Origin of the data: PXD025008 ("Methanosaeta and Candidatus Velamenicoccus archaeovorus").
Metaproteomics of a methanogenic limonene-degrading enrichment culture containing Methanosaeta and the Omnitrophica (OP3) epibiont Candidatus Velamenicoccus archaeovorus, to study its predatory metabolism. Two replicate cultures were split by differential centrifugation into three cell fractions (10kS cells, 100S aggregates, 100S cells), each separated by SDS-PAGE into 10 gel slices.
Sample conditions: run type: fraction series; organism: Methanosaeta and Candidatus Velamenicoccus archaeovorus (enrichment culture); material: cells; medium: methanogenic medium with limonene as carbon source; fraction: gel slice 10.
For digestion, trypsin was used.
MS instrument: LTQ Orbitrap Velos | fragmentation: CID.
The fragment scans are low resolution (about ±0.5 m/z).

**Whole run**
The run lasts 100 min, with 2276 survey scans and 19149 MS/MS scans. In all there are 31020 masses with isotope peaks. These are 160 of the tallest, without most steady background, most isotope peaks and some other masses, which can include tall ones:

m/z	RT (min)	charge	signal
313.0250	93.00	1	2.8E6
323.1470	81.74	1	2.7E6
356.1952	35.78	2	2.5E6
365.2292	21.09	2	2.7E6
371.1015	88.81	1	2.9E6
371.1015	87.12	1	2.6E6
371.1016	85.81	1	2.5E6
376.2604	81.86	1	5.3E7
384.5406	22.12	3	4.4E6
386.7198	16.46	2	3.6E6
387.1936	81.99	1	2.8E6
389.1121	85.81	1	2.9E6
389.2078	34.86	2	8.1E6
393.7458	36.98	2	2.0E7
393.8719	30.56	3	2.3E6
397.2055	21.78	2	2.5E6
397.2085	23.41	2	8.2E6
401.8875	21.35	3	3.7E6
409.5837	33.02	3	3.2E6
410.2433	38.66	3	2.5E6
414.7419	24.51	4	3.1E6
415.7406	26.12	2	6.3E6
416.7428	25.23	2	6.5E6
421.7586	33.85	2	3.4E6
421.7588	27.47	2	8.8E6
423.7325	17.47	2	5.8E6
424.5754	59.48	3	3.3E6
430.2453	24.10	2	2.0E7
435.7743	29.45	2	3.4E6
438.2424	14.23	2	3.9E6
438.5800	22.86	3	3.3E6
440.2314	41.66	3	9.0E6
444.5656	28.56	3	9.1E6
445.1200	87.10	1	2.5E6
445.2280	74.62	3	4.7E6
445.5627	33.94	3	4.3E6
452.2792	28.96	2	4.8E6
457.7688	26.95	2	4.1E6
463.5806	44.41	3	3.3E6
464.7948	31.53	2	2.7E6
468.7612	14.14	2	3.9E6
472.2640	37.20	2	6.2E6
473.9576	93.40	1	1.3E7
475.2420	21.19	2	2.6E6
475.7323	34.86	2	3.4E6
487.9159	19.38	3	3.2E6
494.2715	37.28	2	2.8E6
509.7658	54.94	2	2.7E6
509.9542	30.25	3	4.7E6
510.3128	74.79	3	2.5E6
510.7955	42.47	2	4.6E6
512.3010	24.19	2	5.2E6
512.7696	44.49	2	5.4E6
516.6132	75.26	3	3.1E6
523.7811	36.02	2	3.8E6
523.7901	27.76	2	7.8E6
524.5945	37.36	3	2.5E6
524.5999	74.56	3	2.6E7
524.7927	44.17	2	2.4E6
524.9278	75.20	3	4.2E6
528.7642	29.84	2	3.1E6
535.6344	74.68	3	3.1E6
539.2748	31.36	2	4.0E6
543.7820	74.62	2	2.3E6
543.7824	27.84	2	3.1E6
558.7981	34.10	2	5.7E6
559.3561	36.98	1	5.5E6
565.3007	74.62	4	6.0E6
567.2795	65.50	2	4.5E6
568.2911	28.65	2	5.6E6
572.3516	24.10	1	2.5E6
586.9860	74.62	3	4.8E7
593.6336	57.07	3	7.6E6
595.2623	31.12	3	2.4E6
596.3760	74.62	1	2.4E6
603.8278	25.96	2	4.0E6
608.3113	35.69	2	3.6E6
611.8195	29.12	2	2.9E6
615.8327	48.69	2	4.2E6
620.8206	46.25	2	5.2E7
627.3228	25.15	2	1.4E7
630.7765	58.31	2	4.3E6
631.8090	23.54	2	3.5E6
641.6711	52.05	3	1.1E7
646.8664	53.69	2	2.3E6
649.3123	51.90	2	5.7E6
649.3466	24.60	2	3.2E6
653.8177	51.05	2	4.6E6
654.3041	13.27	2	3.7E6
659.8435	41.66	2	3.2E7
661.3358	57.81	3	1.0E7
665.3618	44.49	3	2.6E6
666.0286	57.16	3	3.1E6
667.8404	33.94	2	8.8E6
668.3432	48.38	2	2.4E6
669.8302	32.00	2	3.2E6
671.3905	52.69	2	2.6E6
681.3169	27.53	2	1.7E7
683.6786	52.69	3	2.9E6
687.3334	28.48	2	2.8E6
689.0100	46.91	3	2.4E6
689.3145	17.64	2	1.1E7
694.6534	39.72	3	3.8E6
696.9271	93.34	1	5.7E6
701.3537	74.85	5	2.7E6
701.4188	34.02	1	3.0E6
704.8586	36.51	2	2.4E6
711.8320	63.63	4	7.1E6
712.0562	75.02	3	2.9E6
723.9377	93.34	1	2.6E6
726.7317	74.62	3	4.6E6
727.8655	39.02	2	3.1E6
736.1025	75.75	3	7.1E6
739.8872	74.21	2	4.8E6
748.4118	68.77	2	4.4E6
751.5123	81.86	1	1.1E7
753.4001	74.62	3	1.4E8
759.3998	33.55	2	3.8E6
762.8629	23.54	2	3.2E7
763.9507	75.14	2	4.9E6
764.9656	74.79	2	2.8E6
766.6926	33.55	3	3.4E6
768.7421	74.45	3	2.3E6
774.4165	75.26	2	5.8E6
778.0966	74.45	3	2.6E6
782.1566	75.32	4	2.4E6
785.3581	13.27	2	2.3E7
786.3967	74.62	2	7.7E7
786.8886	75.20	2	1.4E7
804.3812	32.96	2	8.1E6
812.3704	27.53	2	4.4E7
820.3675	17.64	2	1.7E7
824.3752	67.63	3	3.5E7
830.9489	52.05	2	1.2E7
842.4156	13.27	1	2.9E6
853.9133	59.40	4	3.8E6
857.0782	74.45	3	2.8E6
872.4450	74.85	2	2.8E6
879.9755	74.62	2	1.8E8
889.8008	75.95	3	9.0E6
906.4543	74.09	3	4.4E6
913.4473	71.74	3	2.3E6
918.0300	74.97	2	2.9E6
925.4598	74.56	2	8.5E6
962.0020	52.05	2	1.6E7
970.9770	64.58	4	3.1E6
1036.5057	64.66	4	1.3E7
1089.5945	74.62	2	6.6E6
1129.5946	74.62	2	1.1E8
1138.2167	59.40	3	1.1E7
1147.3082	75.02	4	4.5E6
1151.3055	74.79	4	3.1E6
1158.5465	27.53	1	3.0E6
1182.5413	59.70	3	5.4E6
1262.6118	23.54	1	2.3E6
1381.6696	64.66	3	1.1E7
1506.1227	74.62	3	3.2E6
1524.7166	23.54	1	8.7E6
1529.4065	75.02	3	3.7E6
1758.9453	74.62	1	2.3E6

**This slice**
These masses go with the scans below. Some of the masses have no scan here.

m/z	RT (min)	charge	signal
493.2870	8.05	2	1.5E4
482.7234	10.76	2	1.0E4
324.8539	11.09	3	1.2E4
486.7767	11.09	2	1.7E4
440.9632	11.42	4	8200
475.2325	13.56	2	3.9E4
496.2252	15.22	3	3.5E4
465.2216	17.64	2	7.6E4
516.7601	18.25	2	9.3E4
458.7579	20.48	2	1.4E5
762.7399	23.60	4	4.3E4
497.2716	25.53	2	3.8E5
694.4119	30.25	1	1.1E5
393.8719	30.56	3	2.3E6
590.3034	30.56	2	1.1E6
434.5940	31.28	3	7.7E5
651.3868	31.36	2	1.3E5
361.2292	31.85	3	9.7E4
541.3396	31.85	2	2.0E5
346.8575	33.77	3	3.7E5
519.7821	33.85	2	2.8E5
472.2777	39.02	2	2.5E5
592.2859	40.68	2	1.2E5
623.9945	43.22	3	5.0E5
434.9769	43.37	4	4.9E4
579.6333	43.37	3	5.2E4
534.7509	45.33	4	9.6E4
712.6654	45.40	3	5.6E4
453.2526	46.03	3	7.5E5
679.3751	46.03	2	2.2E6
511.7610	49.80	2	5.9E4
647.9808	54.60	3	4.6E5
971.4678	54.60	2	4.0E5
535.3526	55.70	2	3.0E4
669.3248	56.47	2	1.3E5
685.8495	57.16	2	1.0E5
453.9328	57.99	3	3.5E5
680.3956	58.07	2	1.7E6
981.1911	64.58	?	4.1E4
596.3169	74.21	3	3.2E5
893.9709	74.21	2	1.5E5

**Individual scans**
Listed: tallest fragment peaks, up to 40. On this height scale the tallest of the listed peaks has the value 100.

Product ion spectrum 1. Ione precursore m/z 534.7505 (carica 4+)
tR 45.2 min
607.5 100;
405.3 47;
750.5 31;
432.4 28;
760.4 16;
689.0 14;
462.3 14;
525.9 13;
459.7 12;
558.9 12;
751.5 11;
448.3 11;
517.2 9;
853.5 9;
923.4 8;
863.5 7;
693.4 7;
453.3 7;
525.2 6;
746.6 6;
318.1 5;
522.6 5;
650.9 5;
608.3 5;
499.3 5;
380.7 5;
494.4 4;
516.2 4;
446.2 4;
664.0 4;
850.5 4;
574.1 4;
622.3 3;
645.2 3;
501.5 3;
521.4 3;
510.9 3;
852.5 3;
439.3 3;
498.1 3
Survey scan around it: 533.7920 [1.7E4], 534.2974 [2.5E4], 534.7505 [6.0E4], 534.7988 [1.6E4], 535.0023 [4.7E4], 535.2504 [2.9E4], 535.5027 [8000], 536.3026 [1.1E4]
Sequence: DAKGESGDYPEEVRDAIER - confident, 99%
What each peak is:
| m/z | ion |
|---|---|
| 494.4 | y8++ |
| 558.9 | y9++ |
| 607.5 | y10++ |
| 405.3 | y10+++ |
| 689.0 | y11++ |
| 459.7 | y11+++ |
| 746.6 | y12++ |
| 517.2 | y13+++ |
| 760.4 | b8 |
| 923.4 | b9 |
| 462.3 | b9++ |

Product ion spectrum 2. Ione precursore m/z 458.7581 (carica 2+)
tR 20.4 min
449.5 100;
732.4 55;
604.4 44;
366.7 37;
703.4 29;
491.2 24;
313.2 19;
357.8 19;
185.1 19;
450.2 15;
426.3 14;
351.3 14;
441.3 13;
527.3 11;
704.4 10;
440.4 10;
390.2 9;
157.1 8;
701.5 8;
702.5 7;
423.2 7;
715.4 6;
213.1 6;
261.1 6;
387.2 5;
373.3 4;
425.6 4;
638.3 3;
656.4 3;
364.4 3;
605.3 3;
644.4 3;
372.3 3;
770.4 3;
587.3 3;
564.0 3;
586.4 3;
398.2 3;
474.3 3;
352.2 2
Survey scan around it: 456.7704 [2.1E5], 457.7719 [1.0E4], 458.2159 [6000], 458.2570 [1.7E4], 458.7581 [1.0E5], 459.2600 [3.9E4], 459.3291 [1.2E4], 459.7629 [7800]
Sequence: ALQLTENK - confident, 99%
What each peak is:
| m/z | ion |
|---|---|
| 261.1 | y2 |
| 390.2 | y3 |
| 491.2 | y4 |
| 604.4 | y5 |
| 732.4 | y6 |
| 366.7 | y6++ |
| 423.2 | y7++ |
| 185.1 | b2 |
| 313.2 | b3 |
| 426.3 | b4 |
| 527.3 | b5 |
| 656.4 | b6 |
| 770.4 | b7 |
| 373.3 | y3-NH3 |
| 474.3 | y4-NH3 |
| 586.4 | y5-H2O |
| 587.3 | y5-NH3 |
| 715.4 | y6-NH3 |
| 357.8 | y6-H2O++ |
| 638.3 | b6-H2O |
| 157.1 | a2 |
| 449.5 | prec-H2O++ |
| 605.3 | y5 13C |

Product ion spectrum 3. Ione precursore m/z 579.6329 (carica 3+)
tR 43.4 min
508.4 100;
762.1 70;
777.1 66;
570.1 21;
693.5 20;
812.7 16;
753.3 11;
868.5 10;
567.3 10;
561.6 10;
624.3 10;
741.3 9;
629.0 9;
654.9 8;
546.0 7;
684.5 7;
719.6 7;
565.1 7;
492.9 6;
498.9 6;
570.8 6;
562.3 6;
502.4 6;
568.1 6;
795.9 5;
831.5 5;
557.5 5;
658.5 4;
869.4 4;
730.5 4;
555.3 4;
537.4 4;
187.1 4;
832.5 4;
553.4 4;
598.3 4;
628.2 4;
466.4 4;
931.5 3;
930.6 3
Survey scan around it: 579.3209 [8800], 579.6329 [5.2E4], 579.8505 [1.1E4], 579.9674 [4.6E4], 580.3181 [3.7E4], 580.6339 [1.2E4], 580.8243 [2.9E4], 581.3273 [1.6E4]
Sequence: TLHEFIKDESGFVSK - confident, 99%
What each peak is:
| m/z | ion |
|---|---|
| 537.4 | y5 |
| 624.3 | y6 |
| 753.3 | y7 |
| 868.5 | y8 |
| 498.9 | y9++ |
| 555.3 | y10++ |
| 629.0 | y11++ |
| 693.5 | y12++ |
| 762.1 | y13++ |
| 508.4 | y13+++ |
| 628.2 | b5 |
| 741.3 | b6 |
| 492.9 | b8++ |
| 557.5 | b9++ |
| 795.9 | b14++ |
| 187.1 | a2 |

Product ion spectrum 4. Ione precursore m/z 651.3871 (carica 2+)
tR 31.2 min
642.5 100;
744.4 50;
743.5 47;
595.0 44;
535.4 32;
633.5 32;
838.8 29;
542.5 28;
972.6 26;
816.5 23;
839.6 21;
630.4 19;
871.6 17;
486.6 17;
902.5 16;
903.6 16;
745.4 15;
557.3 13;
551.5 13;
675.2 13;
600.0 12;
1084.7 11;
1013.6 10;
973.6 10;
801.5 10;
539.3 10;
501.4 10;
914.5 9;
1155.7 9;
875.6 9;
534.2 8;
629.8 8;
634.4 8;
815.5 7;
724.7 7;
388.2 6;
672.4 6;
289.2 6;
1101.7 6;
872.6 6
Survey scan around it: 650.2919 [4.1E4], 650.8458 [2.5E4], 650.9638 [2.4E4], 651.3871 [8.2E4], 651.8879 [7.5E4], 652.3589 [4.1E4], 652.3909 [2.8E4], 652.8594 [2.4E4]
Sequence: LSETKLEIVAAK - confident, 99%
What each peak is:
| m/z | ion |
|---|---|
| 289.2 | y3 |
| 388.2 | y4 |
| 501.4 | y5 |
| 630.4 | y6 |
| 743.5 | y7 |
| 871.6 | y8 |
| 972.6 | y9 |
| 1101.7 | y10 |
| 551.5 | y10++ |
| 595.0 | y11++ |
| 672.4 | b6 |
| 801.5 | b7 |
| 914.5 | b8 |
| 1013.6 | b9 |
| 1084.7 | b10 |
| 1155.7 | b11 |
| 542.5 | y10-H2O++ or b5-NH3 |
| 642.5 | prec-H2O++ |
| 872.6 | y8 13C |
| 973.6 | y9 13C |

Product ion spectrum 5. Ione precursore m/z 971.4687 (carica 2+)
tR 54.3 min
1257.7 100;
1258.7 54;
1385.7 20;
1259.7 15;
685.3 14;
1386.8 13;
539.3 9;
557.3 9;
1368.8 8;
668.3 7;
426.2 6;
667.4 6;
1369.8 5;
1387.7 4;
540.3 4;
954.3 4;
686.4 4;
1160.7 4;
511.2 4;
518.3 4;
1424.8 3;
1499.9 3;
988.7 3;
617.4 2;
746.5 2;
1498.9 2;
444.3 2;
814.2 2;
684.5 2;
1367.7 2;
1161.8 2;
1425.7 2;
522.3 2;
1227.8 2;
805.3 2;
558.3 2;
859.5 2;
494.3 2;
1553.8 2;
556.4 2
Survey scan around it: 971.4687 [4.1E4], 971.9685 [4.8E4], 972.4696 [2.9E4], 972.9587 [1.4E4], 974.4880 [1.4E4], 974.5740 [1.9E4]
Sequence: EADQIQPGDELEVELEK - confident, 99%
What each peak is:
| m/z | ion |
|---|---|
| 518.3 | y4 |
| 617.4 | y5 |
| 746.5 | y6 |
| 859.5 | y7 |
| 988.7 | y8 |
| 1160.7 | y10 |
| 1257.7 | y11 |
| 1385.7 | y12 |
| 1498.9 | y13 |
| 814.2 | y14++ |
| 444.3 | b4 |
| 557.3 | b5 |
| 685.3 | b6 |
| 1424.8 | b13 |
| 1553.8 | b14 |
| 1367.7 | y12-H2O |
| 1368.8 | y12-NH3 |
| 684.5 | y12-H2O++ |
| 426.2 | b4-H2O |
| 539.3 | b5-H2O |
| 667.4 | b6-H2O |
| 668.3 | b6-NH3 |
| 558.3 | b5 13C |
| 686.4 | b6 13C |
| 1161.8 | y10 13C |
| 1258.7 | y11 13C |
| 1369.8 | y12-NH3 13C |
| 1386.8 | y12 13C |
| 1425.7 | b13 13C |

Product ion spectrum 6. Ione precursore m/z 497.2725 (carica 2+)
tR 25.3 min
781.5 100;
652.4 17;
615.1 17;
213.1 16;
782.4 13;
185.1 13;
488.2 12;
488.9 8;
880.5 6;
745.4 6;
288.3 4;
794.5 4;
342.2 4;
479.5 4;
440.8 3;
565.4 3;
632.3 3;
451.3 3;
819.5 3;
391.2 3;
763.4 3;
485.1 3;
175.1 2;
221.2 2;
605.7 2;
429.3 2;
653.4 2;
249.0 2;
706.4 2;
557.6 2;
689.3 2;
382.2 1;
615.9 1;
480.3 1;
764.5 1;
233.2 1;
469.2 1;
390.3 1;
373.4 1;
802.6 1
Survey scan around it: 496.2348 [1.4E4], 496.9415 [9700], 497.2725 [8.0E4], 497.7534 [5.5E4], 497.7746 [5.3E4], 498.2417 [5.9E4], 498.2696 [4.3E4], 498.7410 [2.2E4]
Sequence: IVESNYIR - confident, 99%
What each peak is:
| m/z | ion |
|---|---|
| 175.1 | y1 |
| 288.3 | y2 |
| 451.3 | y3 |
| 565.4 | y4 |
| 652.4 | y5 |
| 781.5 | y6 |
| 391.2 | y6++ |
| 880.5 | y7 |
| 440.8 | y7++ |
| 213.1 | b2 |
| 342.2 | b3 |
| 429.3 | b4 |
| 706.4 | b6 |
| 819.5 | b7 |
| 763.4 | y6-H2O |
| 185.1 | a2 |
| 488.2 | prec-H2O++ |
| 653.4 | y5 13C |
| 764.5 | y6-H2O 13C |
| 782.4 | y6 13C |

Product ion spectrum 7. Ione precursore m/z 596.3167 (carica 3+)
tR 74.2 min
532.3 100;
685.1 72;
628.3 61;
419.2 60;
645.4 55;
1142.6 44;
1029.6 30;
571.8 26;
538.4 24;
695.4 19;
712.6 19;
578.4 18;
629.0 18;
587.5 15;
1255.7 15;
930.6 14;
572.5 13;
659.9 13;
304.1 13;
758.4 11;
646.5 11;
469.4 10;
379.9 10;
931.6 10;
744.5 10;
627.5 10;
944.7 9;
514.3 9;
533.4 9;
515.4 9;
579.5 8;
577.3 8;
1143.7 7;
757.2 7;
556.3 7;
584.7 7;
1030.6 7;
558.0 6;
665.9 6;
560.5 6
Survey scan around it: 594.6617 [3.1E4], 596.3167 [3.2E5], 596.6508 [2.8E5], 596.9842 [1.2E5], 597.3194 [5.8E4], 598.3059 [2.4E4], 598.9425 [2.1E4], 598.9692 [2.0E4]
Sequence: LGNIASGVMGELLLDER - confident, 99%
What each peak is:
| m/z | ion |
|---|---|
| 304.1 | y2 |
| 419.2 | y3 |
| 532.3 | y4 |
| 645.4 | y5 |
| 758.4 | y6 |
| 379.9 | y6++ |
| 659.9 | y12++ |
| 469.4 | b5 |
| 556.3 | b6 |
| 1029.6 | b11 |
| 1142.6 | b12 |
| 571.8 | b12++ |
| 1255.7 | b13 |
| 628.3 | b13++ |
| 685.1 | b14++ |
| 514.3 | y4-H2O |
| 538.4 | b6-H2O or y9++ |
| 695.4 | y13++ or b8-NH3 |
| 533.4 | y4 13C |
| 646.5 | y5 13C |
| 1030.6 | b11 13C |
| 1143.7 | b12 13C |

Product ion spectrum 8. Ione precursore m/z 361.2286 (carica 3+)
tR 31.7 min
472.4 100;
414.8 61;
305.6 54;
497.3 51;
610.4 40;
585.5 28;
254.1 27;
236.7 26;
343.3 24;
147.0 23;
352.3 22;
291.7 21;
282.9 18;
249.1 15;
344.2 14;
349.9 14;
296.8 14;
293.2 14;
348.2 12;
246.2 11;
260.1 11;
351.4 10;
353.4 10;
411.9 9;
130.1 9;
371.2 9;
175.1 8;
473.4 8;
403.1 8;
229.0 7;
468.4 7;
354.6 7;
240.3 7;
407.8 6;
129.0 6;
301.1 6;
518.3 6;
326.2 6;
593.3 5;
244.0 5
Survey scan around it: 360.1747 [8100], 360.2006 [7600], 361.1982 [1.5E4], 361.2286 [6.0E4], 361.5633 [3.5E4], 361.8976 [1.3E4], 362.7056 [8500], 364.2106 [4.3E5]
Sequence: RPDQIIVLK - confident, 99%
What each peak is:
| m/z | ion |
|---|---|
| 147.0 | y1 |
| 260.1 | y2 |
| 472.4 | y4 |
| 236.7 | y4++ |
| 585.5 | y5 |
| 293.2 | y5++ |
| 414.8 | y7++ |
| 254.1 | b2 |
| 497.3 | b4 |
| 249.1 | b4++ |
| 610.4 | b5 |
| 305.6 | b5++ |
| 411.9 | b7++ |
| 468.4 | b8++ |
| 130.1 | y1-NH3 |
| 240.3 | b4-H2O++ |
| 593.3 | b5-NH3 |
| 296.8 | b5-H2O++ |
| 473.4 | y4 13C |

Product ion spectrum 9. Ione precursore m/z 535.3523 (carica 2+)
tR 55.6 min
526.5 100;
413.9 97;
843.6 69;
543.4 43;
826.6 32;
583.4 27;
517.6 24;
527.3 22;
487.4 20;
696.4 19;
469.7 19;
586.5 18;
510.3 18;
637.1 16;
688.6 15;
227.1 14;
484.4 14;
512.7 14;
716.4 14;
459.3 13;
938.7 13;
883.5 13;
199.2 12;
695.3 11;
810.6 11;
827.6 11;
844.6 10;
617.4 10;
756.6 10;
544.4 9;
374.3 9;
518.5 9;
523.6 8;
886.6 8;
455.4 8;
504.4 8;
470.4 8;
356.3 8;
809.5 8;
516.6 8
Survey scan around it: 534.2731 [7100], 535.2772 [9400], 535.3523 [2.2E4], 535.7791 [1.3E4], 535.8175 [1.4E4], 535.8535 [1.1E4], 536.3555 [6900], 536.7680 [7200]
Sequence: LLSGLVINKL - confident, 99%
What each peak is:
| m/z | ion |
|---|---|
| 374.3 | y3 |
| 487.4 | y4 |
| 586.5 | y5 |
| 756.6 | y7 |
| 843.6 | y8 |
| 227.1 | b2 |
| 484.4 | b5 |
| 583.4 | b6 |
| 696.4 | b7 |
| 810.6 | b8 |
| 938.7 | b9 |
| 356.3 | y3-H2O |
| 826.6 | y8-NH3 |
| 526.5 | prec-H2O++ |
| 827.6 | y8-NH3 13C |
| 844.6 | y8 13C |

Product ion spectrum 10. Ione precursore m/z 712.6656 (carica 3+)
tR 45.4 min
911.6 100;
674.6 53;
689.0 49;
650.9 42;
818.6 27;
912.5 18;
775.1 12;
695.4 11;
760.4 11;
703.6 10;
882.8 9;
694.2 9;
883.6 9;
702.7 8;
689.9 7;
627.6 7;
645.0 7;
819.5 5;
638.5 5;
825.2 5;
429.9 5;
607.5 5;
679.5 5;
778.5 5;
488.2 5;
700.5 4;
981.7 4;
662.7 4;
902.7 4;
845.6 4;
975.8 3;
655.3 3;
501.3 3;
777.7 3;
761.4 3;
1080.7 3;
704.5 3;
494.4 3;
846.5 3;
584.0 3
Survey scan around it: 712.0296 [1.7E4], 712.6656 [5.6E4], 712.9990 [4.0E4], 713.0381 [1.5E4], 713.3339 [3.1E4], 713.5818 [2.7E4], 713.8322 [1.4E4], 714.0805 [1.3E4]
Same neutral mass as scan 1, in a different charge state and at about the same time. The peaks in common include that scan's b8, y8++, y10++ and y11++.
Sequence: DAKGESGDYPEEVRDAIER - confident, 99%
What each peak is:
| m/z | ion |
|---|---|
| 488.2 | y4 |
| 494.4 | y8++ |
| 607.5 | y10++ |
| 689.0 | y11++ |
| 775.1 | y13++ |
| 818.6 | y14++ |
| 882.8 | y15++ |
| 911.6 | y16++ |
| 650.9 | y17+++ |
| 674.6 | y18+++ |
| 501.3 | b5 |
| 760.4 | b8 |
| 981.7 | b18++ |
| 761.4 | b8 13C |

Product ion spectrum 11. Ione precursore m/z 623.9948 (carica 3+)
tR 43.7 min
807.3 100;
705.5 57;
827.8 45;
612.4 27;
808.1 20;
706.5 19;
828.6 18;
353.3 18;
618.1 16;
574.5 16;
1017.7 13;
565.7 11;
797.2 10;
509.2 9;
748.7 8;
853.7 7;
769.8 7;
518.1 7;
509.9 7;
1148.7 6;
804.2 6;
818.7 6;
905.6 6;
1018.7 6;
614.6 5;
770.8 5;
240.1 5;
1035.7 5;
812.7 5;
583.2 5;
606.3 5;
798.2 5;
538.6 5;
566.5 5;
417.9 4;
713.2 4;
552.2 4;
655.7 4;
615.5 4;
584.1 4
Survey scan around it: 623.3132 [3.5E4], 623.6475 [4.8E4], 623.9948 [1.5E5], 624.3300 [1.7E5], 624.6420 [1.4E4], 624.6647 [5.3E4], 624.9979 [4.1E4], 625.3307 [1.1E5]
Sequence: QEPPRDEISIPYQGIK - probable, 90%
What each peak is:
| m/z | ion |
|---|---|
| 705.5 | y6 |
| 818.7 | y7 |
| 905.6 | y8 |
| 509.9 | y9++ |
| 807.3 | y14++ |
| 538.6 | y14+++ |
| 240.1 | b2-H2O |
| 1148.7 | b10-NH3 |
| 797.2 | b14-H2O++ |
| 353.3 | y6++ or b6-H2O++ |
| 565.7 | y10-H2O++ or y10-NH3++ |
| 574.5 | y10++ or b10-H2O++ |
| 618.1 | prec-H2O+++ |
| 706.5 | y6 13C |

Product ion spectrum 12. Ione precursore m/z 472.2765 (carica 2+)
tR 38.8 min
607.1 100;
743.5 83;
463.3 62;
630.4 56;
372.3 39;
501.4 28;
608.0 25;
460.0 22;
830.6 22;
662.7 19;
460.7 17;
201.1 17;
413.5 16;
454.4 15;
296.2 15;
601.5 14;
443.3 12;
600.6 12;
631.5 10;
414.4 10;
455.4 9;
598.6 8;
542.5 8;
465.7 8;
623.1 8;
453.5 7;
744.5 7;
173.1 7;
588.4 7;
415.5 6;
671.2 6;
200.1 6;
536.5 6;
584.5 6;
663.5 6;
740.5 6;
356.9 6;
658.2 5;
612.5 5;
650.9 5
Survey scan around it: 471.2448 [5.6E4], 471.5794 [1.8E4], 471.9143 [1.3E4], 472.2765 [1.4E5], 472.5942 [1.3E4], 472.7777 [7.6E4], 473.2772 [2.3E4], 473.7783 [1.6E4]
Sequence: LSIESPIGK - confident, 99%
What each peak is:
| m/z | ion |
|---|---|
| 414.4 | y4 |
| 501.4 | y5 |
| 630.4 | y6 |
| 743.5 | y7 |
| 372.3 | y7++ |
| 830.6 | y8 |
| 201.1 | b2 |
| 443.3 | b4 |
| 740.5 | b7 |
| 612.5 | y6-H2O |
| 296.2 | b3-H2O |
| 173.1 | a2 |
| 463.3 | prec-H2O++ |
| 631.5 | y6 13C |
| 744.5 | y7 13C |

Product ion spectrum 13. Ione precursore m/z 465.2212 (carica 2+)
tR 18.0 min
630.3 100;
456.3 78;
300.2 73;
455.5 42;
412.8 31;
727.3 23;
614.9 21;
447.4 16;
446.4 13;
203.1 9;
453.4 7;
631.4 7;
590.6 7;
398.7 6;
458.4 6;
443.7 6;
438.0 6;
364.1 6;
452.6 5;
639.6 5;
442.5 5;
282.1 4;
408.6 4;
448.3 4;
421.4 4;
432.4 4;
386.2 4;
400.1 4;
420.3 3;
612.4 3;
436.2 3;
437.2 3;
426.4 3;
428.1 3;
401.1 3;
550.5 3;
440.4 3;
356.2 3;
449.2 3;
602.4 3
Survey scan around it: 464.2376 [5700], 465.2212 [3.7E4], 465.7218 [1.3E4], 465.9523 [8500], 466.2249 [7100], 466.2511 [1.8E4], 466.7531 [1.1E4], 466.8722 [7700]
Sequence: YSHEIPPS - possible, 55%; none of these - possible, 45%
What each peak is:
| m/z | ion |
|---|---|
| 203.1 | y2 |
| 300.2 | y3 |
| 630.3 | b5 |
| 727.3 | b6 |
| 412.8 | b7++ |
| 282.1 | y3-H2O |
| 456.3 | prec-H2O++ |
| 631.4 | b5 13C |

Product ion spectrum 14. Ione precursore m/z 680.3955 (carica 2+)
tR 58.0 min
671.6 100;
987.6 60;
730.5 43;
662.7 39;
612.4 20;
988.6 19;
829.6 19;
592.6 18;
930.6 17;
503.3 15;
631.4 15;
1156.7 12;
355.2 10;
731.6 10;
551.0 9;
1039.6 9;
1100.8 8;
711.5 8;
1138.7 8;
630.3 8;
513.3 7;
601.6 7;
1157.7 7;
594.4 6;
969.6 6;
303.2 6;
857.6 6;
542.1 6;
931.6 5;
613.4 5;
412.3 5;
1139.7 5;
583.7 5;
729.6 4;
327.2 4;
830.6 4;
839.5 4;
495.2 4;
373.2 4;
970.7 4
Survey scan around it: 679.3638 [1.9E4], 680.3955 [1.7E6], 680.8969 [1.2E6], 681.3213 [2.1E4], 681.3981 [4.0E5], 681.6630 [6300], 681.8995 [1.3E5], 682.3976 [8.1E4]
Sequence: TGTIGTVVQSIVGK - confident, 99%
What each peak is:
| m/z | ion |
|---|---|
| 303.2 | y3 |
| 503.3 | y5 |
| 631.4 | y6 |
| 730.5 | y7 |
| 829.6 | y8 |
| 930.6 | y9 |
| 987.6 | y10 |
| 1100.8 | y11 |
| 551.0 | y11++ |
| 601.6 | y12++ |
| 373.2 | b4 |
| 630.3 | b7 |
| 729.6 | b8 |
| 857.6 | b9 |
| 1156.7 | b12 |
| 969.6 | y10-H2O |
| 592.6 | y12-H2O++ |
| 355.2 | b4-H2O |
| 412.3 | b5-H2O |
| 513.3 | b6-H2O |
| 612.4 | b7-H2O |
| 711.5 | b8-H2O |
| 839.5 | b9-H2O |
| 1039.6 | b11-H2O |
| 1138.7 | b12-H2O |
| 671.6 | prec-H2O++ |
| 731.6 | y7 13C |
| 830.6 | y8 13C |
| 931.6 | y9 13C |
| 970.7 | y10-H2O 13C |
| 988.6 | y10 13C |
| 1157.7 | b12 13C |

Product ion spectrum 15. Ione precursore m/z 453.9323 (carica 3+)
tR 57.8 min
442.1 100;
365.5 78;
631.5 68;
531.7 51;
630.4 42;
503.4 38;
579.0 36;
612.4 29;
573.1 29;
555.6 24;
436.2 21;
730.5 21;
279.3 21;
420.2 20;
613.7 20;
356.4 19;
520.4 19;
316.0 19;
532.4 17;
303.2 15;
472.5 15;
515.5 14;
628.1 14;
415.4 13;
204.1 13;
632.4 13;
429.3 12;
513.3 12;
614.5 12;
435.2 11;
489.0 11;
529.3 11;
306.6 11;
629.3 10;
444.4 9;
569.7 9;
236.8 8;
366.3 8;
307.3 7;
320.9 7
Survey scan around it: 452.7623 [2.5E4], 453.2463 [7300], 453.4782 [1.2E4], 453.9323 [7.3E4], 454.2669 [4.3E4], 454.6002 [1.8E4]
Same neutral mass as scan 14, at another charge and at about the same time. The peaks in common include that scan's b7, y3, y5, y6 and y7.
Sequence: TGTIGTVVQSIVGK - probable, 90%
What each peak is:
| m/z | ion |
|---|---|
| 204.1 | y2 |
| 303.2 | y3 |
| 503.4 | y5 |
| 631.5 | y6 |
| 730.5 | y7 |
| 415.4 | y8++ |
| 630.4 | b7 |
| 365.5 | b8++ |
| 429.3 | b9++ |
| 529.3 | b11++ |
| 579.0 | b12++ |
| 513.3 | b6-H2O |
| 612.4 | b7-H2O |
| 356.4 | b8-H2O++ |
| 420.2 | b9-H2O++ |
| 520.4 | b11-H2O++ |
| 632.4 | y6 13C |

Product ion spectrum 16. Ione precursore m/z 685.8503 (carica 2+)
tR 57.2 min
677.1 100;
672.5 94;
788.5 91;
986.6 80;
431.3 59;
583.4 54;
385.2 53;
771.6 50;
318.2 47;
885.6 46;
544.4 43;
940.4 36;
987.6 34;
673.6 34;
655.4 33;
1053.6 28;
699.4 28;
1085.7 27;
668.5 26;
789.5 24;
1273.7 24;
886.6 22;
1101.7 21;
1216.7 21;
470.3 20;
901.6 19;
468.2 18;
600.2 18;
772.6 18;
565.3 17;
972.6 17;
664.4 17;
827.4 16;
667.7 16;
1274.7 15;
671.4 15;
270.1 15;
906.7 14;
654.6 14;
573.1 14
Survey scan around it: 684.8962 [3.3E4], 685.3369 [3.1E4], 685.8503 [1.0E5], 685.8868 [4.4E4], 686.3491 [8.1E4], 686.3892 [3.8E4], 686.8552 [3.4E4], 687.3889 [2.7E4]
Sequence: PGDDTNVQILGGGK - confident, 99%
What each peak is:
| m/z | ion |
|---|---|
| 318.2 | y4 |
| 431.3 | y5 |
| 544.4 | y6 |
| 672.5 | y7 |
| 771.6 | y8 |
| 885.6 | y9 |
| 986.6 | y10 |
| 1101.7 | y11 |
| 1216.7 | y12 |
| 1273.7 | y13 |
| 270.1 | b3 |
| 385.2 | b4 |
| 600.2 | b6 |
| 699.4 | b7 |
| 827.4 | b8 |
| 940.4 | b9 |
| 1053.6 | b10 |
| 655.4 | y7-NH3 |
| 468.2 | b5-H2O |
| 677.1 | prec-H2O++ |
| 673.6 | y7 13C |
| 772.6 | y8 13C |
| 886.6 | y9 13C |
| 987.6 | y10 13C |
| 1274.7 | y13 13C |

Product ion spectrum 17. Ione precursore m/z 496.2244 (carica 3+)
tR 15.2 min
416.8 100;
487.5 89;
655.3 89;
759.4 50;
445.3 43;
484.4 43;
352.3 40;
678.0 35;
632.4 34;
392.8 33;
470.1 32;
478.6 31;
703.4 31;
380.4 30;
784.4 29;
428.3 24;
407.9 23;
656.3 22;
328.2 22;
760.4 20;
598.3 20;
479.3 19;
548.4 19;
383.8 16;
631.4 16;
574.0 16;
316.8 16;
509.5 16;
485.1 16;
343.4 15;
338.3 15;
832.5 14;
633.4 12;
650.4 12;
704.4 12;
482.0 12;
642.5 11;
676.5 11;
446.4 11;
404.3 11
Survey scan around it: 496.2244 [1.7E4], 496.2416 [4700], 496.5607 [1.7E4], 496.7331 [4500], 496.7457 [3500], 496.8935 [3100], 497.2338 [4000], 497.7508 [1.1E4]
Sequence: QRFEAAEGQEHAN - probable, 90%
What each peak is:
| m/z | ion |
|---|---|
| 470.1 | y4 |
| 598.3 | y5 |
| 655.3 | y6 |
| 328.2 | y6++ |
| 784.4 | y7 |
| 392.8 | y7++ |
| 428.3 | y8++ |
| 632.4 | b5 |
| 316.8 | b5++ |
| 703.4 | b6 |
| 352.3 | b6++ |
| 832.5 | b7 |
| 416.8 | b7++ |
| 445.3 | b8++ |
| 509.5 | b9++ |
| 574.0 | b10++ |
| 642.5 | b11++ |
| 678.0 | b12++ |
| 343.4 | b6-H2O++ |
| 407.9 | b7-H2O++ |
| 404.3 | a3 |
| 633.4 | b5 13C |
| 656.3 | y6 13C |
| 704.4 | b6 13C |

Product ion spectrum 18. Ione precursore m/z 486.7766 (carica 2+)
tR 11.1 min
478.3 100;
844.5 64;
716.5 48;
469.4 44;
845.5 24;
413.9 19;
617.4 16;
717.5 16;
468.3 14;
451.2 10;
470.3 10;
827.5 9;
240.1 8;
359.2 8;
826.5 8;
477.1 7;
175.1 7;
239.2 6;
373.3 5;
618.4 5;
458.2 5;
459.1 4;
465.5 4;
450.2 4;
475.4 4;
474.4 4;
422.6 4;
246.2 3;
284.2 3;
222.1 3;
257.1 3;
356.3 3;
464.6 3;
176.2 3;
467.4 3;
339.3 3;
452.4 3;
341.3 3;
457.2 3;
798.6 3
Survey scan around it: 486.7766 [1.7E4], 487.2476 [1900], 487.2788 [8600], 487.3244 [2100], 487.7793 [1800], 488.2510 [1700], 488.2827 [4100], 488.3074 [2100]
Sequence: KQVEEIAR - confident, 99%
What each peak is:
| m/z | ion |
|---|---|
| 175.1 | y1 |
| 246.2 | y2 |
| 359.2 | y3 |
| 617.4 | y5 |
| 716.5 | y6 |
| 844.5 | y7 |
| 257.1 | b2 |
| 356.3 | b3 |
| 798.6 | b7 |
| 341.3 | y3-H2O |
| 826.5 | y7-H2O |
| 827.5 | y7-NH3 |
| 413.9 | y7-H2O++ |
| 239.2 | b2-H2O |
| 240.1 | b2-NH3 |
| 339.3 | b3-NH3 |
| 467.4 | b4-H2O |
| 468.3 | b4-NH3 |
| 618.4 | y5 13C |
| 717.5 | y6 13C |
| 845.5 | y7 13C |

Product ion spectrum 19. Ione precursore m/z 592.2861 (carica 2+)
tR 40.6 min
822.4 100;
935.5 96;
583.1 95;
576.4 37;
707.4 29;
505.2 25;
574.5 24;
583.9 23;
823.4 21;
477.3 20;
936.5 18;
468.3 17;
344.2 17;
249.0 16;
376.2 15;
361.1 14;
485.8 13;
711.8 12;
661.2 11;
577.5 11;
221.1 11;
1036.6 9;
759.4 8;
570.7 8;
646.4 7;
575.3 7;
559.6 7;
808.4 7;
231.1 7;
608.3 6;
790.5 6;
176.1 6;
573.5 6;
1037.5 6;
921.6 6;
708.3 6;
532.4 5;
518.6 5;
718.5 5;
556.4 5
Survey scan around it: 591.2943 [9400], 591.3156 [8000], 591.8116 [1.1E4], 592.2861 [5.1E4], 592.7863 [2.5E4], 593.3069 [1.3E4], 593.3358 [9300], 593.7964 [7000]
Sequence: FTIDMAETQK - confident, 99%
What each peak is:
| m/z | ion |
|---|---|
| 376.2 | y3 |
| 505.2 | y4 |
| 576.4 | y5 |
| 707.4 | y6 |
| 822.4 | y7 |
| 935.5 | y8 |
| 468.3 | y8++ |
| 1036.6 | y9 |
| 249.0 | b2 |
| 477.3 | b4 |
| 608.3 | b5 |
| 808.4 | b7 |
| 1037.5 | b9 |
| 231.1 | b2-H2O |
| 344.2 | b3-H2O |
| 790.5 | b7-H2O |
| 221.1 | a2 |
| 583.1 | prec-H2O++ |
| 577.5 | y5 13C |
| 708.3 | y6 13C |
| 823.4 | y7 13C |
| 936.5 | y8 13C |

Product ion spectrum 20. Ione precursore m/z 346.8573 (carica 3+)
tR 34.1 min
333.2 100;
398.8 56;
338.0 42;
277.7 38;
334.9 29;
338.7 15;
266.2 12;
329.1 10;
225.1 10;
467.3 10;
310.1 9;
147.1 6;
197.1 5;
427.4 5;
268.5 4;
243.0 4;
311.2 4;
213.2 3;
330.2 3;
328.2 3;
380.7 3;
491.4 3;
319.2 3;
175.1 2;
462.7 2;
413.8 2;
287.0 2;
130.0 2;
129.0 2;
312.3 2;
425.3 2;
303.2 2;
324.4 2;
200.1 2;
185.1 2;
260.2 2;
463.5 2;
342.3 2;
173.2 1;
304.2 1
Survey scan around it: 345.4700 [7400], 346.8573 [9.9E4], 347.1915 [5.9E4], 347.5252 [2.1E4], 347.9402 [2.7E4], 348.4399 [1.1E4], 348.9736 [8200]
Sequence: ELLEEIHR - confident, 99%
What each peak is:
| m/z | ion |
|---|---|
| 175.1 | y1 |
| 425.3 | y3 |
| 277.7 | y4++ |
| 398.8 | y6++ |
| 266.2 | y6+++ |
| 333.2 | y5-H2O++ |
| 225.1 | b2-H2O |
| 467.3 | b4-H2O |
| 328.2 | a3 |

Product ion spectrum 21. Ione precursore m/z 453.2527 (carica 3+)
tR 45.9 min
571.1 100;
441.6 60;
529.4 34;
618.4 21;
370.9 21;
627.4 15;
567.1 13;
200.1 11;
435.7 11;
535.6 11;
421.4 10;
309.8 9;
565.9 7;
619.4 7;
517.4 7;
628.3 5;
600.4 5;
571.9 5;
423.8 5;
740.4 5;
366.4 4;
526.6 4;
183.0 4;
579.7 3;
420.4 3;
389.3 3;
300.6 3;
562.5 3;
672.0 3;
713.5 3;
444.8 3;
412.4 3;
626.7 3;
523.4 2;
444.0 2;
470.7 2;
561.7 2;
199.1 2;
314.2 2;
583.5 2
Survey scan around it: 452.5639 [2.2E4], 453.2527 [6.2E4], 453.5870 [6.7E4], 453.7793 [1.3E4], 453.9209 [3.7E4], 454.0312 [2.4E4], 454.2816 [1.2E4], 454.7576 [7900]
Sequence: AQAENLLTQTLR - probable, 90%
What each peak is:
| m/z | ion |
|---|---|
| 389.3 | y3 |
| 517.4 | y4 |
| 618.4 | y5 |
| 309.8 | y5++ |
| 366.4 | y6++ |
| 200.1 | b2 |
| 627.4 | b6 |
| 314.2 | b6++ |
| 740.4 | b7 |
| 370.9 | b7++ |
| 421.4 | b8++ |
| 600.4 | y5-H2O |
| 571.1 | y10-H2O++ |
| 535.6 | y9-H2O++ or b10++ |
| 619.4 | y5 13C |
| 628.3 | b6 13C |

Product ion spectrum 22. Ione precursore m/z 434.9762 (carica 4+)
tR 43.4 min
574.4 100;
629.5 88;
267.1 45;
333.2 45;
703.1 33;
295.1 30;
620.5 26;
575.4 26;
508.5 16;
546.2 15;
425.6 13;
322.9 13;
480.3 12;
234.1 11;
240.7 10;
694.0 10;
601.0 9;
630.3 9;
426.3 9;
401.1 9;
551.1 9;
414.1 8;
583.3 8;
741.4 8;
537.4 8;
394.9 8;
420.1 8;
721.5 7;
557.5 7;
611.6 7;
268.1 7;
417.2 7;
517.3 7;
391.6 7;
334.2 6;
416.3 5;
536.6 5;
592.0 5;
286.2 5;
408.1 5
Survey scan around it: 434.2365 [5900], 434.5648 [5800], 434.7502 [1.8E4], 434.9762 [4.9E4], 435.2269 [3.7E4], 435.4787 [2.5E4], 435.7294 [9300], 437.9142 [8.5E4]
The same neutral mass as scan 3, in a different charge state and at about the same time. Recurring here: that scan's b6, b9++, y5 and y13+++.
Sequence: TLHEFIKDESGFVSK - confident, 99%
What each peak is:
| m/z | ion |
|---|---|
| 234.1 | y2 |
| 333.2 | y3 |
| 480.3 | y4 |
| 240.7 | y4++ |
| 537.4 | y5 |
| 508.5 | y13+++ |
| 741.4 | b6 |
| 557.5 | b9++ |
| 601.0 | b10++ |
| 401.1 | b10+++ |
| 629.5 | b11++ |
| 703.1 | b12++ |
| 592.0 | b10-H2O++ |
| 546.2 | y14+++ or y10-H2O++ |

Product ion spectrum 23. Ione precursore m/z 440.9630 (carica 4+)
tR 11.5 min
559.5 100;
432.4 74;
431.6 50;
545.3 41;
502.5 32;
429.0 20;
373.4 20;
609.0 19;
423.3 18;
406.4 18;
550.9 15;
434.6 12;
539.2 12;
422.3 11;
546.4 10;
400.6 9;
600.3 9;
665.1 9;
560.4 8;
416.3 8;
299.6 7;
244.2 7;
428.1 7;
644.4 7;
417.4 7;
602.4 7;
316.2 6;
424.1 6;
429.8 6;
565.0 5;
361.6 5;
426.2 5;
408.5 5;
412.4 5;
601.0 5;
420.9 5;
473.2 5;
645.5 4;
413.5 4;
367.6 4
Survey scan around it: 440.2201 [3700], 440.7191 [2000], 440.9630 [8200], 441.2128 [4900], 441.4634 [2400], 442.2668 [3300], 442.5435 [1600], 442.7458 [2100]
Sequence: KSEAEVNEQDYHRR - confident, 99%
What each peak is:
| m/z | ion |
|---|---|
| 502.5 | y7++ |
| 559.5 | y8++ |
| 373.4 | y8+++ |
| 609.0 | y9++ |
| 406.4 | y9+++ |
| 416.3 | b4 |
| 545.3 | b5 |
| 644.4 | b6 |
| 546.4 | b5 13C |

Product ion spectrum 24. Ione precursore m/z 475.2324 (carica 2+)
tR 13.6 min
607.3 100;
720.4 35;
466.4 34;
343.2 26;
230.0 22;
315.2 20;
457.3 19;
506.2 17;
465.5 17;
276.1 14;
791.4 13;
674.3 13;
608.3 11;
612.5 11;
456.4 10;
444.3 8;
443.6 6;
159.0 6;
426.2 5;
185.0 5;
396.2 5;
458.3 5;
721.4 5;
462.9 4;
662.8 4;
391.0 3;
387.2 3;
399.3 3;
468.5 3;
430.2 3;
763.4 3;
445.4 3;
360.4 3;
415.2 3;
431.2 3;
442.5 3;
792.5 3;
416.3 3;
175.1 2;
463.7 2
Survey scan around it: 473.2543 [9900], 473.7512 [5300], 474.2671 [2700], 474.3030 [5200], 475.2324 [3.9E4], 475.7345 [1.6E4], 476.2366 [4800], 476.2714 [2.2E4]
Sequence: TGAITDDTR - confident, 99%
What each peak is:
| m/z | ion |
|---|---|
| 175.1 | y1 |
| 276.1 | y2 |
| 506.2 | y4 |
| 607.3 | y5 |
| 720.4 | y6 |
| 791.4 | y7 |
| 396.2 | y7++ |
| 159.0 | b2 |
| 230.0 | b3 |
| 343.2 | b4 |
| 444.3 | b5 |
| 674.3 | b7 |
| 426.2 | b5-H2O |
| 315.2 | a4 |
| 466.4 | prec-H2O++ |
| 445.4 | b5 13C |
| 608.3 | y5 13C |
| 721.4 | y6 13C |
| 792.5 | y7 13C |

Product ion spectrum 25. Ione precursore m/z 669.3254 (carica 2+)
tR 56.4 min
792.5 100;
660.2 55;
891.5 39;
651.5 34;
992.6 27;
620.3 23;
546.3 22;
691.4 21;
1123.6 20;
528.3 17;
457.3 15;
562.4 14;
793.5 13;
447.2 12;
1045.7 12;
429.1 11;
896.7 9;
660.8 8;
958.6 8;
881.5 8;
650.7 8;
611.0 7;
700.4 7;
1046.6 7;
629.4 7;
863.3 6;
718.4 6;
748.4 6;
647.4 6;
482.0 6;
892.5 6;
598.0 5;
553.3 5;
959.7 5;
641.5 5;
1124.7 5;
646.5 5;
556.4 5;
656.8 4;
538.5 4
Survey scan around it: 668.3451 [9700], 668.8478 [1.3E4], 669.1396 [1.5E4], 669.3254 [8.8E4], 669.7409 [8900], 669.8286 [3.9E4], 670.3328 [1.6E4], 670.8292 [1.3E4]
Sequence: VDMTVTAYYFK - confident, 99%
What each peak is:
| m/z | ion |
|---|---|
| 457.3 | y3 |
| 620.3 | y4 |
| 691.4 | y5 |
| 792.5 | y6 |
| 891.5 | y7 |
| 992.6 | y8 |
| 1123.6 | y9 |
| 562.4 | y9++ |
| 447.2 | b4 |
| 546.3 | b5 |
| 647.4 | b6 |
| 718.4 | b7 |
| 881.5 | b8 |
| 429.1 | b4-H2O |
| 528.3 | b5-H2O |
| 629.4 | b6-H2O |
| 700.4 | b7-H2O |
| 660.2 | prec-H2O++ |
| 793.5 | y6 13C |
| 892.5 | y7 13C |
| 1124.7 | y9 13C |

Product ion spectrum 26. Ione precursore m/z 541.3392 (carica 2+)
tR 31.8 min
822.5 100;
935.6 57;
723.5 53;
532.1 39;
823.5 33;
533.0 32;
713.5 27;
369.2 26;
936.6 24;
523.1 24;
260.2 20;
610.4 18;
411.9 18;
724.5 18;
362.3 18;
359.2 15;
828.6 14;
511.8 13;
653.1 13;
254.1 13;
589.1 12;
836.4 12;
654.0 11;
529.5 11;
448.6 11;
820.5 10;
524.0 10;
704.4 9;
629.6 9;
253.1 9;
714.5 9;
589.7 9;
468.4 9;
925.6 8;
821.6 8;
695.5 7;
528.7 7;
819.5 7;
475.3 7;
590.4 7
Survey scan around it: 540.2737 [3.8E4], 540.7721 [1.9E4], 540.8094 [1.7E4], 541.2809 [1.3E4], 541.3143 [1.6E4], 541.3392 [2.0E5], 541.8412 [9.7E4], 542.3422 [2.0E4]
The same neutral mass as scan 8, at another charge and at about the same time. Recurring here: scan 8's b2, b5, b7++, b8++ and y2.
Sequence: RPDQIIVLK - confident, 99%
What each peak is:
| m/z | ion |
|---|---|
| 260.2 | y2 |
| 359.2 | y3 |
| 713.5 | y6 |
| 828.6 | y7 |
| 925.6 | y8 |
| 254.1 | b2 |
| 369.2 | b3 |
| 610.4 | b5 |
| 723.5 | b6 |
| 362.3 | b6++ |
| 822.5 | b7 |
| 411.9 | b7++ |
| 935.6 | b8 |
| 468.4 | b8++ |
| 532.1 | prec-H2O++ |
| 714.5 | y6 13C |
| 724.5 | b6 13C |
| 823.5 | b7 13C |
| 936.6 | b8 13C |

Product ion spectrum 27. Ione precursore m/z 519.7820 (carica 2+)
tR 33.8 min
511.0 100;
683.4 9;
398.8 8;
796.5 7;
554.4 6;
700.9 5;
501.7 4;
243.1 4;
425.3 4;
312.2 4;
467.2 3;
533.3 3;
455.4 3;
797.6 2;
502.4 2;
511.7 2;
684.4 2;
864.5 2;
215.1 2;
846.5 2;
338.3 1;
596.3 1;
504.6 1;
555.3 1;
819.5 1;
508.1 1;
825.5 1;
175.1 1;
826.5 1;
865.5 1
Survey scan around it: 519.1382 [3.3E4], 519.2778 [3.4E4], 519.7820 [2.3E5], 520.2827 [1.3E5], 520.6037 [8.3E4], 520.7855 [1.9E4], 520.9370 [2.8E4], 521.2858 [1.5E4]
The same neutral mass as scan 20, at another charge and at about the same time. Shared peaks include scan 20's y1, y3 and y6++.
Sequence: ELLEEIHR - confident, 99%
What each peak is:
| m/z | ion |
|---|---|
| 175.1 | y1 |
| 312.2 | y2 |
| 425.3 | y3 |
| 554.4 | y4 |
| 683.4 | y5 |
| 796.5 | y6 |
| 398.8 | y6++ |
| 455.4 | y7++ |
| 243.1 | b2 |
| 864.5 | b7 |
| 338.3 | b3-H2O |
| 467.2 | b4-H2O |
| 596.3 | b5-H2O |
| 846.5 | b7-H2O |
| 215.1 | a2 |
| 511.0 | prec-H2O++ |
| 555.3 | y4 13C |
| 684.4 | y5 13C |
| 797.6 | y6 13C |
| 865.5 | b7 13C |

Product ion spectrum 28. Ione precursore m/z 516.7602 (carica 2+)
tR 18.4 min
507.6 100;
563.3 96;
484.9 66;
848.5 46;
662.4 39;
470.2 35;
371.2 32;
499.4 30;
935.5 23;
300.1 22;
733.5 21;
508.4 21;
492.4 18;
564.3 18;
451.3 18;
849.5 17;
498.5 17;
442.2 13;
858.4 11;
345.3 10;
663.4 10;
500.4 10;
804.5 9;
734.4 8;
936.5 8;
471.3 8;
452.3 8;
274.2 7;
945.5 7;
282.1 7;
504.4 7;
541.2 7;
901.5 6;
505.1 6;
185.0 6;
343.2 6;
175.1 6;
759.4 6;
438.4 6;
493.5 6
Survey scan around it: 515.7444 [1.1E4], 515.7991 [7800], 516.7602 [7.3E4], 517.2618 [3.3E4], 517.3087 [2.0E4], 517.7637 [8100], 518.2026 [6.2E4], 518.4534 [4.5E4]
Sequence: PSDAVAM[Oxidation]AVR - confident, 99%
What each peak is:
| m/z | ion |
|---|---|
| 175.1 | y1 |
| 274.2 | y2 |
| 345.3 | y3 |
| 492.4 | y4 |
| 563.3 | y5 |
| 662.4 | y6 |
| 733.5 | y7 |
| 848.5 | y8 |
| 935.5 | y9 |
| 185.0 | b2 |
| 300.1 | b3 |
| 371.2 | b4 |
| 470.2 | b5 |
| 541.2 | b6 |
| 759.4 | b8 |
| 858.4 | b9 |
| 282.1 | b3-H2O |
| 343.2 | a4 |
| 442.2 | a5 |
| 507.6 | prec-H2O++ |
| 471.3 | b5 13C |
| 493.5 | y4 13C |
| 564.3 | y5 13C |
| 663.4 | y6 13C |
| 734.4 | y7 13C |
| 849.5 | y8 13C |
| 936.5 | y9 13C |

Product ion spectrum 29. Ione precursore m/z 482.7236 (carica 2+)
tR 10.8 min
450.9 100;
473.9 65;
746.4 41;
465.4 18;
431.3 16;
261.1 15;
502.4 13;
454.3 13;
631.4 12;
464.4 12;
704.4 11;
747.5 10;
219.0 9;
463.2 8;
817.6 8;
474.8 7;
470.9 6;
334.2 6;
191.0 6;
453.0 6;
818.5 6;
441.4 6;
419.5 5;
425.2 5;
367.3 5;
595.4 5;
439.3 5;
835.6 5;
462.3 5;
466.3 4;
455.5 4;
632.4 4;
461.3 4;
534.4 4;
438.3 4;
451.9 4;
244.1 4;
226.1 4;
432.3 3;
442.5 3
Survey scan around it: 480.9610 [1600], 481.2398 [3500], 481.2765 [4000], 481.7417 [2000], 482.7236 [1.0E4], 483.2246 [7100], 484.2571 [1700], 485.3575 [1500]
Sequence: EMQINSDK - possible, 45%; none of these - possible, 55%
What each peak is:
| m/z | ion |
|---|---|
| 463.2 | y4 |
| 704.4 | y6 |
| 835.6 | y7 |
| 261.1 | b2 |
| 502.4 | b4 |
| 473.9 | prec-H2O++ |

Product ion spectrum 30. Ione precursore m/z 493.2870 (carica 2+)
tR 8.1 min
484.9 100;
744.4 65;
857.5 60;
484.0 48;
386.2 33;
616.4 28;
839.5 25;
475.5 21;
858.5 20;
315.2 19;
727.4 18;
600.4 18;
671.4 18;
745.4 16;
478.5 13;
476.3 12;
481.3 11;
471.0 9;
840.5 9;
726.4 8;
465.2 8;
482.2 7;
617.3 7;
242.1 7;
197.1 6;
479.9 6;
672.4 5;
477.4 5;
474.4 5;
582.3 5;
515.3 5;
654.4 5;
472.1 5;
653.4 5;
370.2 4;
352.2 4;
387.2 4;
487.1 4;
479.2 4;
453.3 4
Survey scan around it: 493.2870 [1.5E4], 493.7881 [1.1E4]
Sequence: KIQTEAPAK - confident, 99%
What each peak is:
| m/z | ion |
|---|---|
| 315.2 | y3 |
| 386.2 | y4 |
| 515.3 | y5 |
| 616.4 | y6 |
| 744.4 | y7 |
| 857.5 | y8 |
| 242.1 | b2 |
| 370.2 | b3 |
| 600.4 | b5 |
| 671.4 | b6 |
| 839.5 | b8 |
| 726.4 | y7-H2O |
| 727.4 | y7-NH3 |
| 352.2 | b3-H2O |
| 453.3 | b4-H2O |
| 582.3 | b5-H2O |
| 653.4 | b6-H2O |
| 654.4 | b6-NH3 |
| 484.0 | prec-H2O++ |
| 387.2 | y4 13C |
| 617.3 | y6 13C |
| 672.4 | b6 13C |
| 745.4 | y7 13C |
| 858.5 | y8 13C |

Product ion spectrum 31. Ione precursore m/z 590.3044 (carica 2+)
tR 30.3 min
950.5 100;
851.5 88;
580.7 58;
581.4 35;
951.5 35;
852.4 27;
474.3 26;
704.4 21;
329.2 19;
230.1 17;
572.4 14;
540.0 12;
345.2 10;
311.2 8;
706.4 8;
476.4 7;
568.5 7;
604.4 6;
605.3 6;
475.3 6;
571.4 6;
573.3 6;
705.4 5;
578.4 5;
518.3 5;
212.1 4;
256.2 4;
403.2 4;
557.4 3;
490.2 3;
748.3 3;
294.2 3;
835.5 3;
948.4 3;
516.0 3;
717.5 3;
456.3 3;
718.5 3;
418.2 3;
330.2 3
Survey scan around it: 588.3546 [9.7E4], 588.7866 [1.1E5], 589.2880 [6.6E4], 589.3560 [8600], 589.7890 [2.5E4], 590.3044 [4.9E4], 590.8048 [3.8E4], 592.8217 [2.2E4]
Sequence: TKVFDDELGR - confident, 99%
What each peak is:
| m/z | ion |
|---|---|
| 345.2 | y3 |
| 474.3 | y4 |
| 704.4 | y6 |
| 851.5 | y7 |
| 950.5 | y8 |
| 540.0 | y9++ |
| 230.1 | b2 |
| 329.2 | b3 |
| 476.4 | b4 |
| 706.4 | b6 |
| 835.5 | b7 |
| 948.4 | b8 |
| 456.3 | y4-H2O |
| 571.4 | y5-H2O |
| 311.2 | b3-H2O |
| 475.3 | y4 13C |
| 705.4 | y6 13C |
| 852.4 | y7 13C |
| 951.5 | y8 13C |

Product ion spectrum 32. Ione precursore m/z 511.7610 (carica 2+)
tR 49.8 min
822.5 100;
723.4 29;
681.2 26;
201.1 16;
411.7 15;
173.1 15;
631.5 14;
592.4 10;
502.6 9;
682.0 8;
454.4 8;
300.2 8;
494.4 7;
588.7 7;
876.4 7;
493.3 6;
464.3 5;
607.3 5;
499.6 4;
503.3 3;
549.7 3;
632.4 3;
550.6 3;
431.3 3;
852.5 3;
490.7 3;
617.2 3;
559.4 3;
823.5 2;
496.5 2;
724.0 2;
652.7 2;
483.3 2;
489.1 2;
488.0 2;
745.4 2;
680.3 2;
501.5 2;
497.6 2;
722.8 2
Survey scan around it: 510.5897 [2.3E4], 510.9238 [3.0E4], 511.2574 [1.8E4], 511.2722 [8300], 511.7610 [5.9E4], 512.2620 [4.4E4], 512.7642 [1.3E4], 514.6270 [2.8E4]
Sequence: SIVMQWMK - confident, 99%
What each peak is:
| m/z | ion |
|---|---|
| 464.3 | y3 |
| 592.4 | y4 |
| 723.4 | y5 |
| 822.5 | y6 |
| 411.7 | y6++ |
| 201.1 | b2 |
| 300.2 | b3 |
| 431.3 | b4 |
| 559.4 | b5 |
| 745.4 | b6 |
| 876.4 | b7 |
| 173.1 | a2 |
| 502.6 | prec-H2O++ |
| 823.5 | y6 13C |

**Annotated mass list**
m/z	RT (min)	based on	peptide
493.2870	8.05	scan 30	KIQTEAPAK
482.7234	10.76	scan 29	EMQINSDK (only a guess)
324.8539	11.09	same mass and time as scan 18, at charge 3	KQVEEIAR
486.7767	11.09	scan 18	KQVEEIAR
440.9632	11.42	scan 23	KSEAEVNEQDYHRR
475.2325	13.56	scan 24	TGAITDDTR
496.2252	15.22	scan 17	QRFEAAEGQEHAN
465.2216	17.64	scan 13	YSHEIPPS (uncertain)
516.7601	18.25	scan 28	PSDAVAM[Oxidation]AVR
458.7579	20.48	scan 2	ALQLTENK
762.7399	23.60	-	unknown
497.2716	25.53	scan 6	IVESNYIR
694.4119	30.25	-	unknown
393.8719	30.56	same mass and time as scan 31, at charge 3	TKVFDDELGR
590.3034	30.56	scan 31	TKVFDDELGR
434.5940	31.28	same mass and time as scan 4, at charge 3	LSETKLEIVAAK
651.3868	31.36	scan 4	LSETKLEIVAAK
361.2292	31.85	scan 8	RPDQIIVLK
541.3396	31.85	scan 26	RPDQIIVLK
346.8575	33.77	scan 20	ELLEEIHR
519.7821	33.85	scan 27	ELLEEIHR
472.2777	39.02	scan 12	LSIESPIGK
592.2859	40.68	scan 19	FTIDMAETQK
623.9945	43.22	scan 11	QEPPRDEISIPYQGIK
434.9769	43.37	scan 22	TLHEFIKDESGFVSK
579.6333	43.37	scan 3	TLHEFIKDESGFVSK
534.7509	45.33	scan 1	DAKGESGDYPEEVRDAIER
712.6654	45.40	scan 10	DAKGESGDYPEEVRDAIER
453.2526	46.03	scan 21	AQAENLLTQTLR
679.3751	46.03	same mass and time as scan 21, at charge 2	AQAENLLTQTLR
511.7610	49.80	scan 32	SIVMQWMK
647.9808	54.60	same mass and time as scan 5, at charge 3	EADQIQPGDELEVELEK
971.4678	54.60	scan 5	EADQIQPGDELEVELEK
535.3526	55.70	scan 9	LLSGLVINKL
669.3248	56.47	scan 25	VDMTVTAYYFK
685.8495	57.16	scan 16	PGDDTNVQILGGGK
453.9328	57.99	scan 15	TGTIGTVVQSIVGK
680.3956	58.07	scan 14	TGTIGTVVQSIVGK
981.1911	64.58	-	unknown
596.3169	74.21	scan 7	LGNIASGVMGELLLDER
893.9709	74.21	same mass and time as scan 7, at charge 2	LGNIASGVMGELLLDER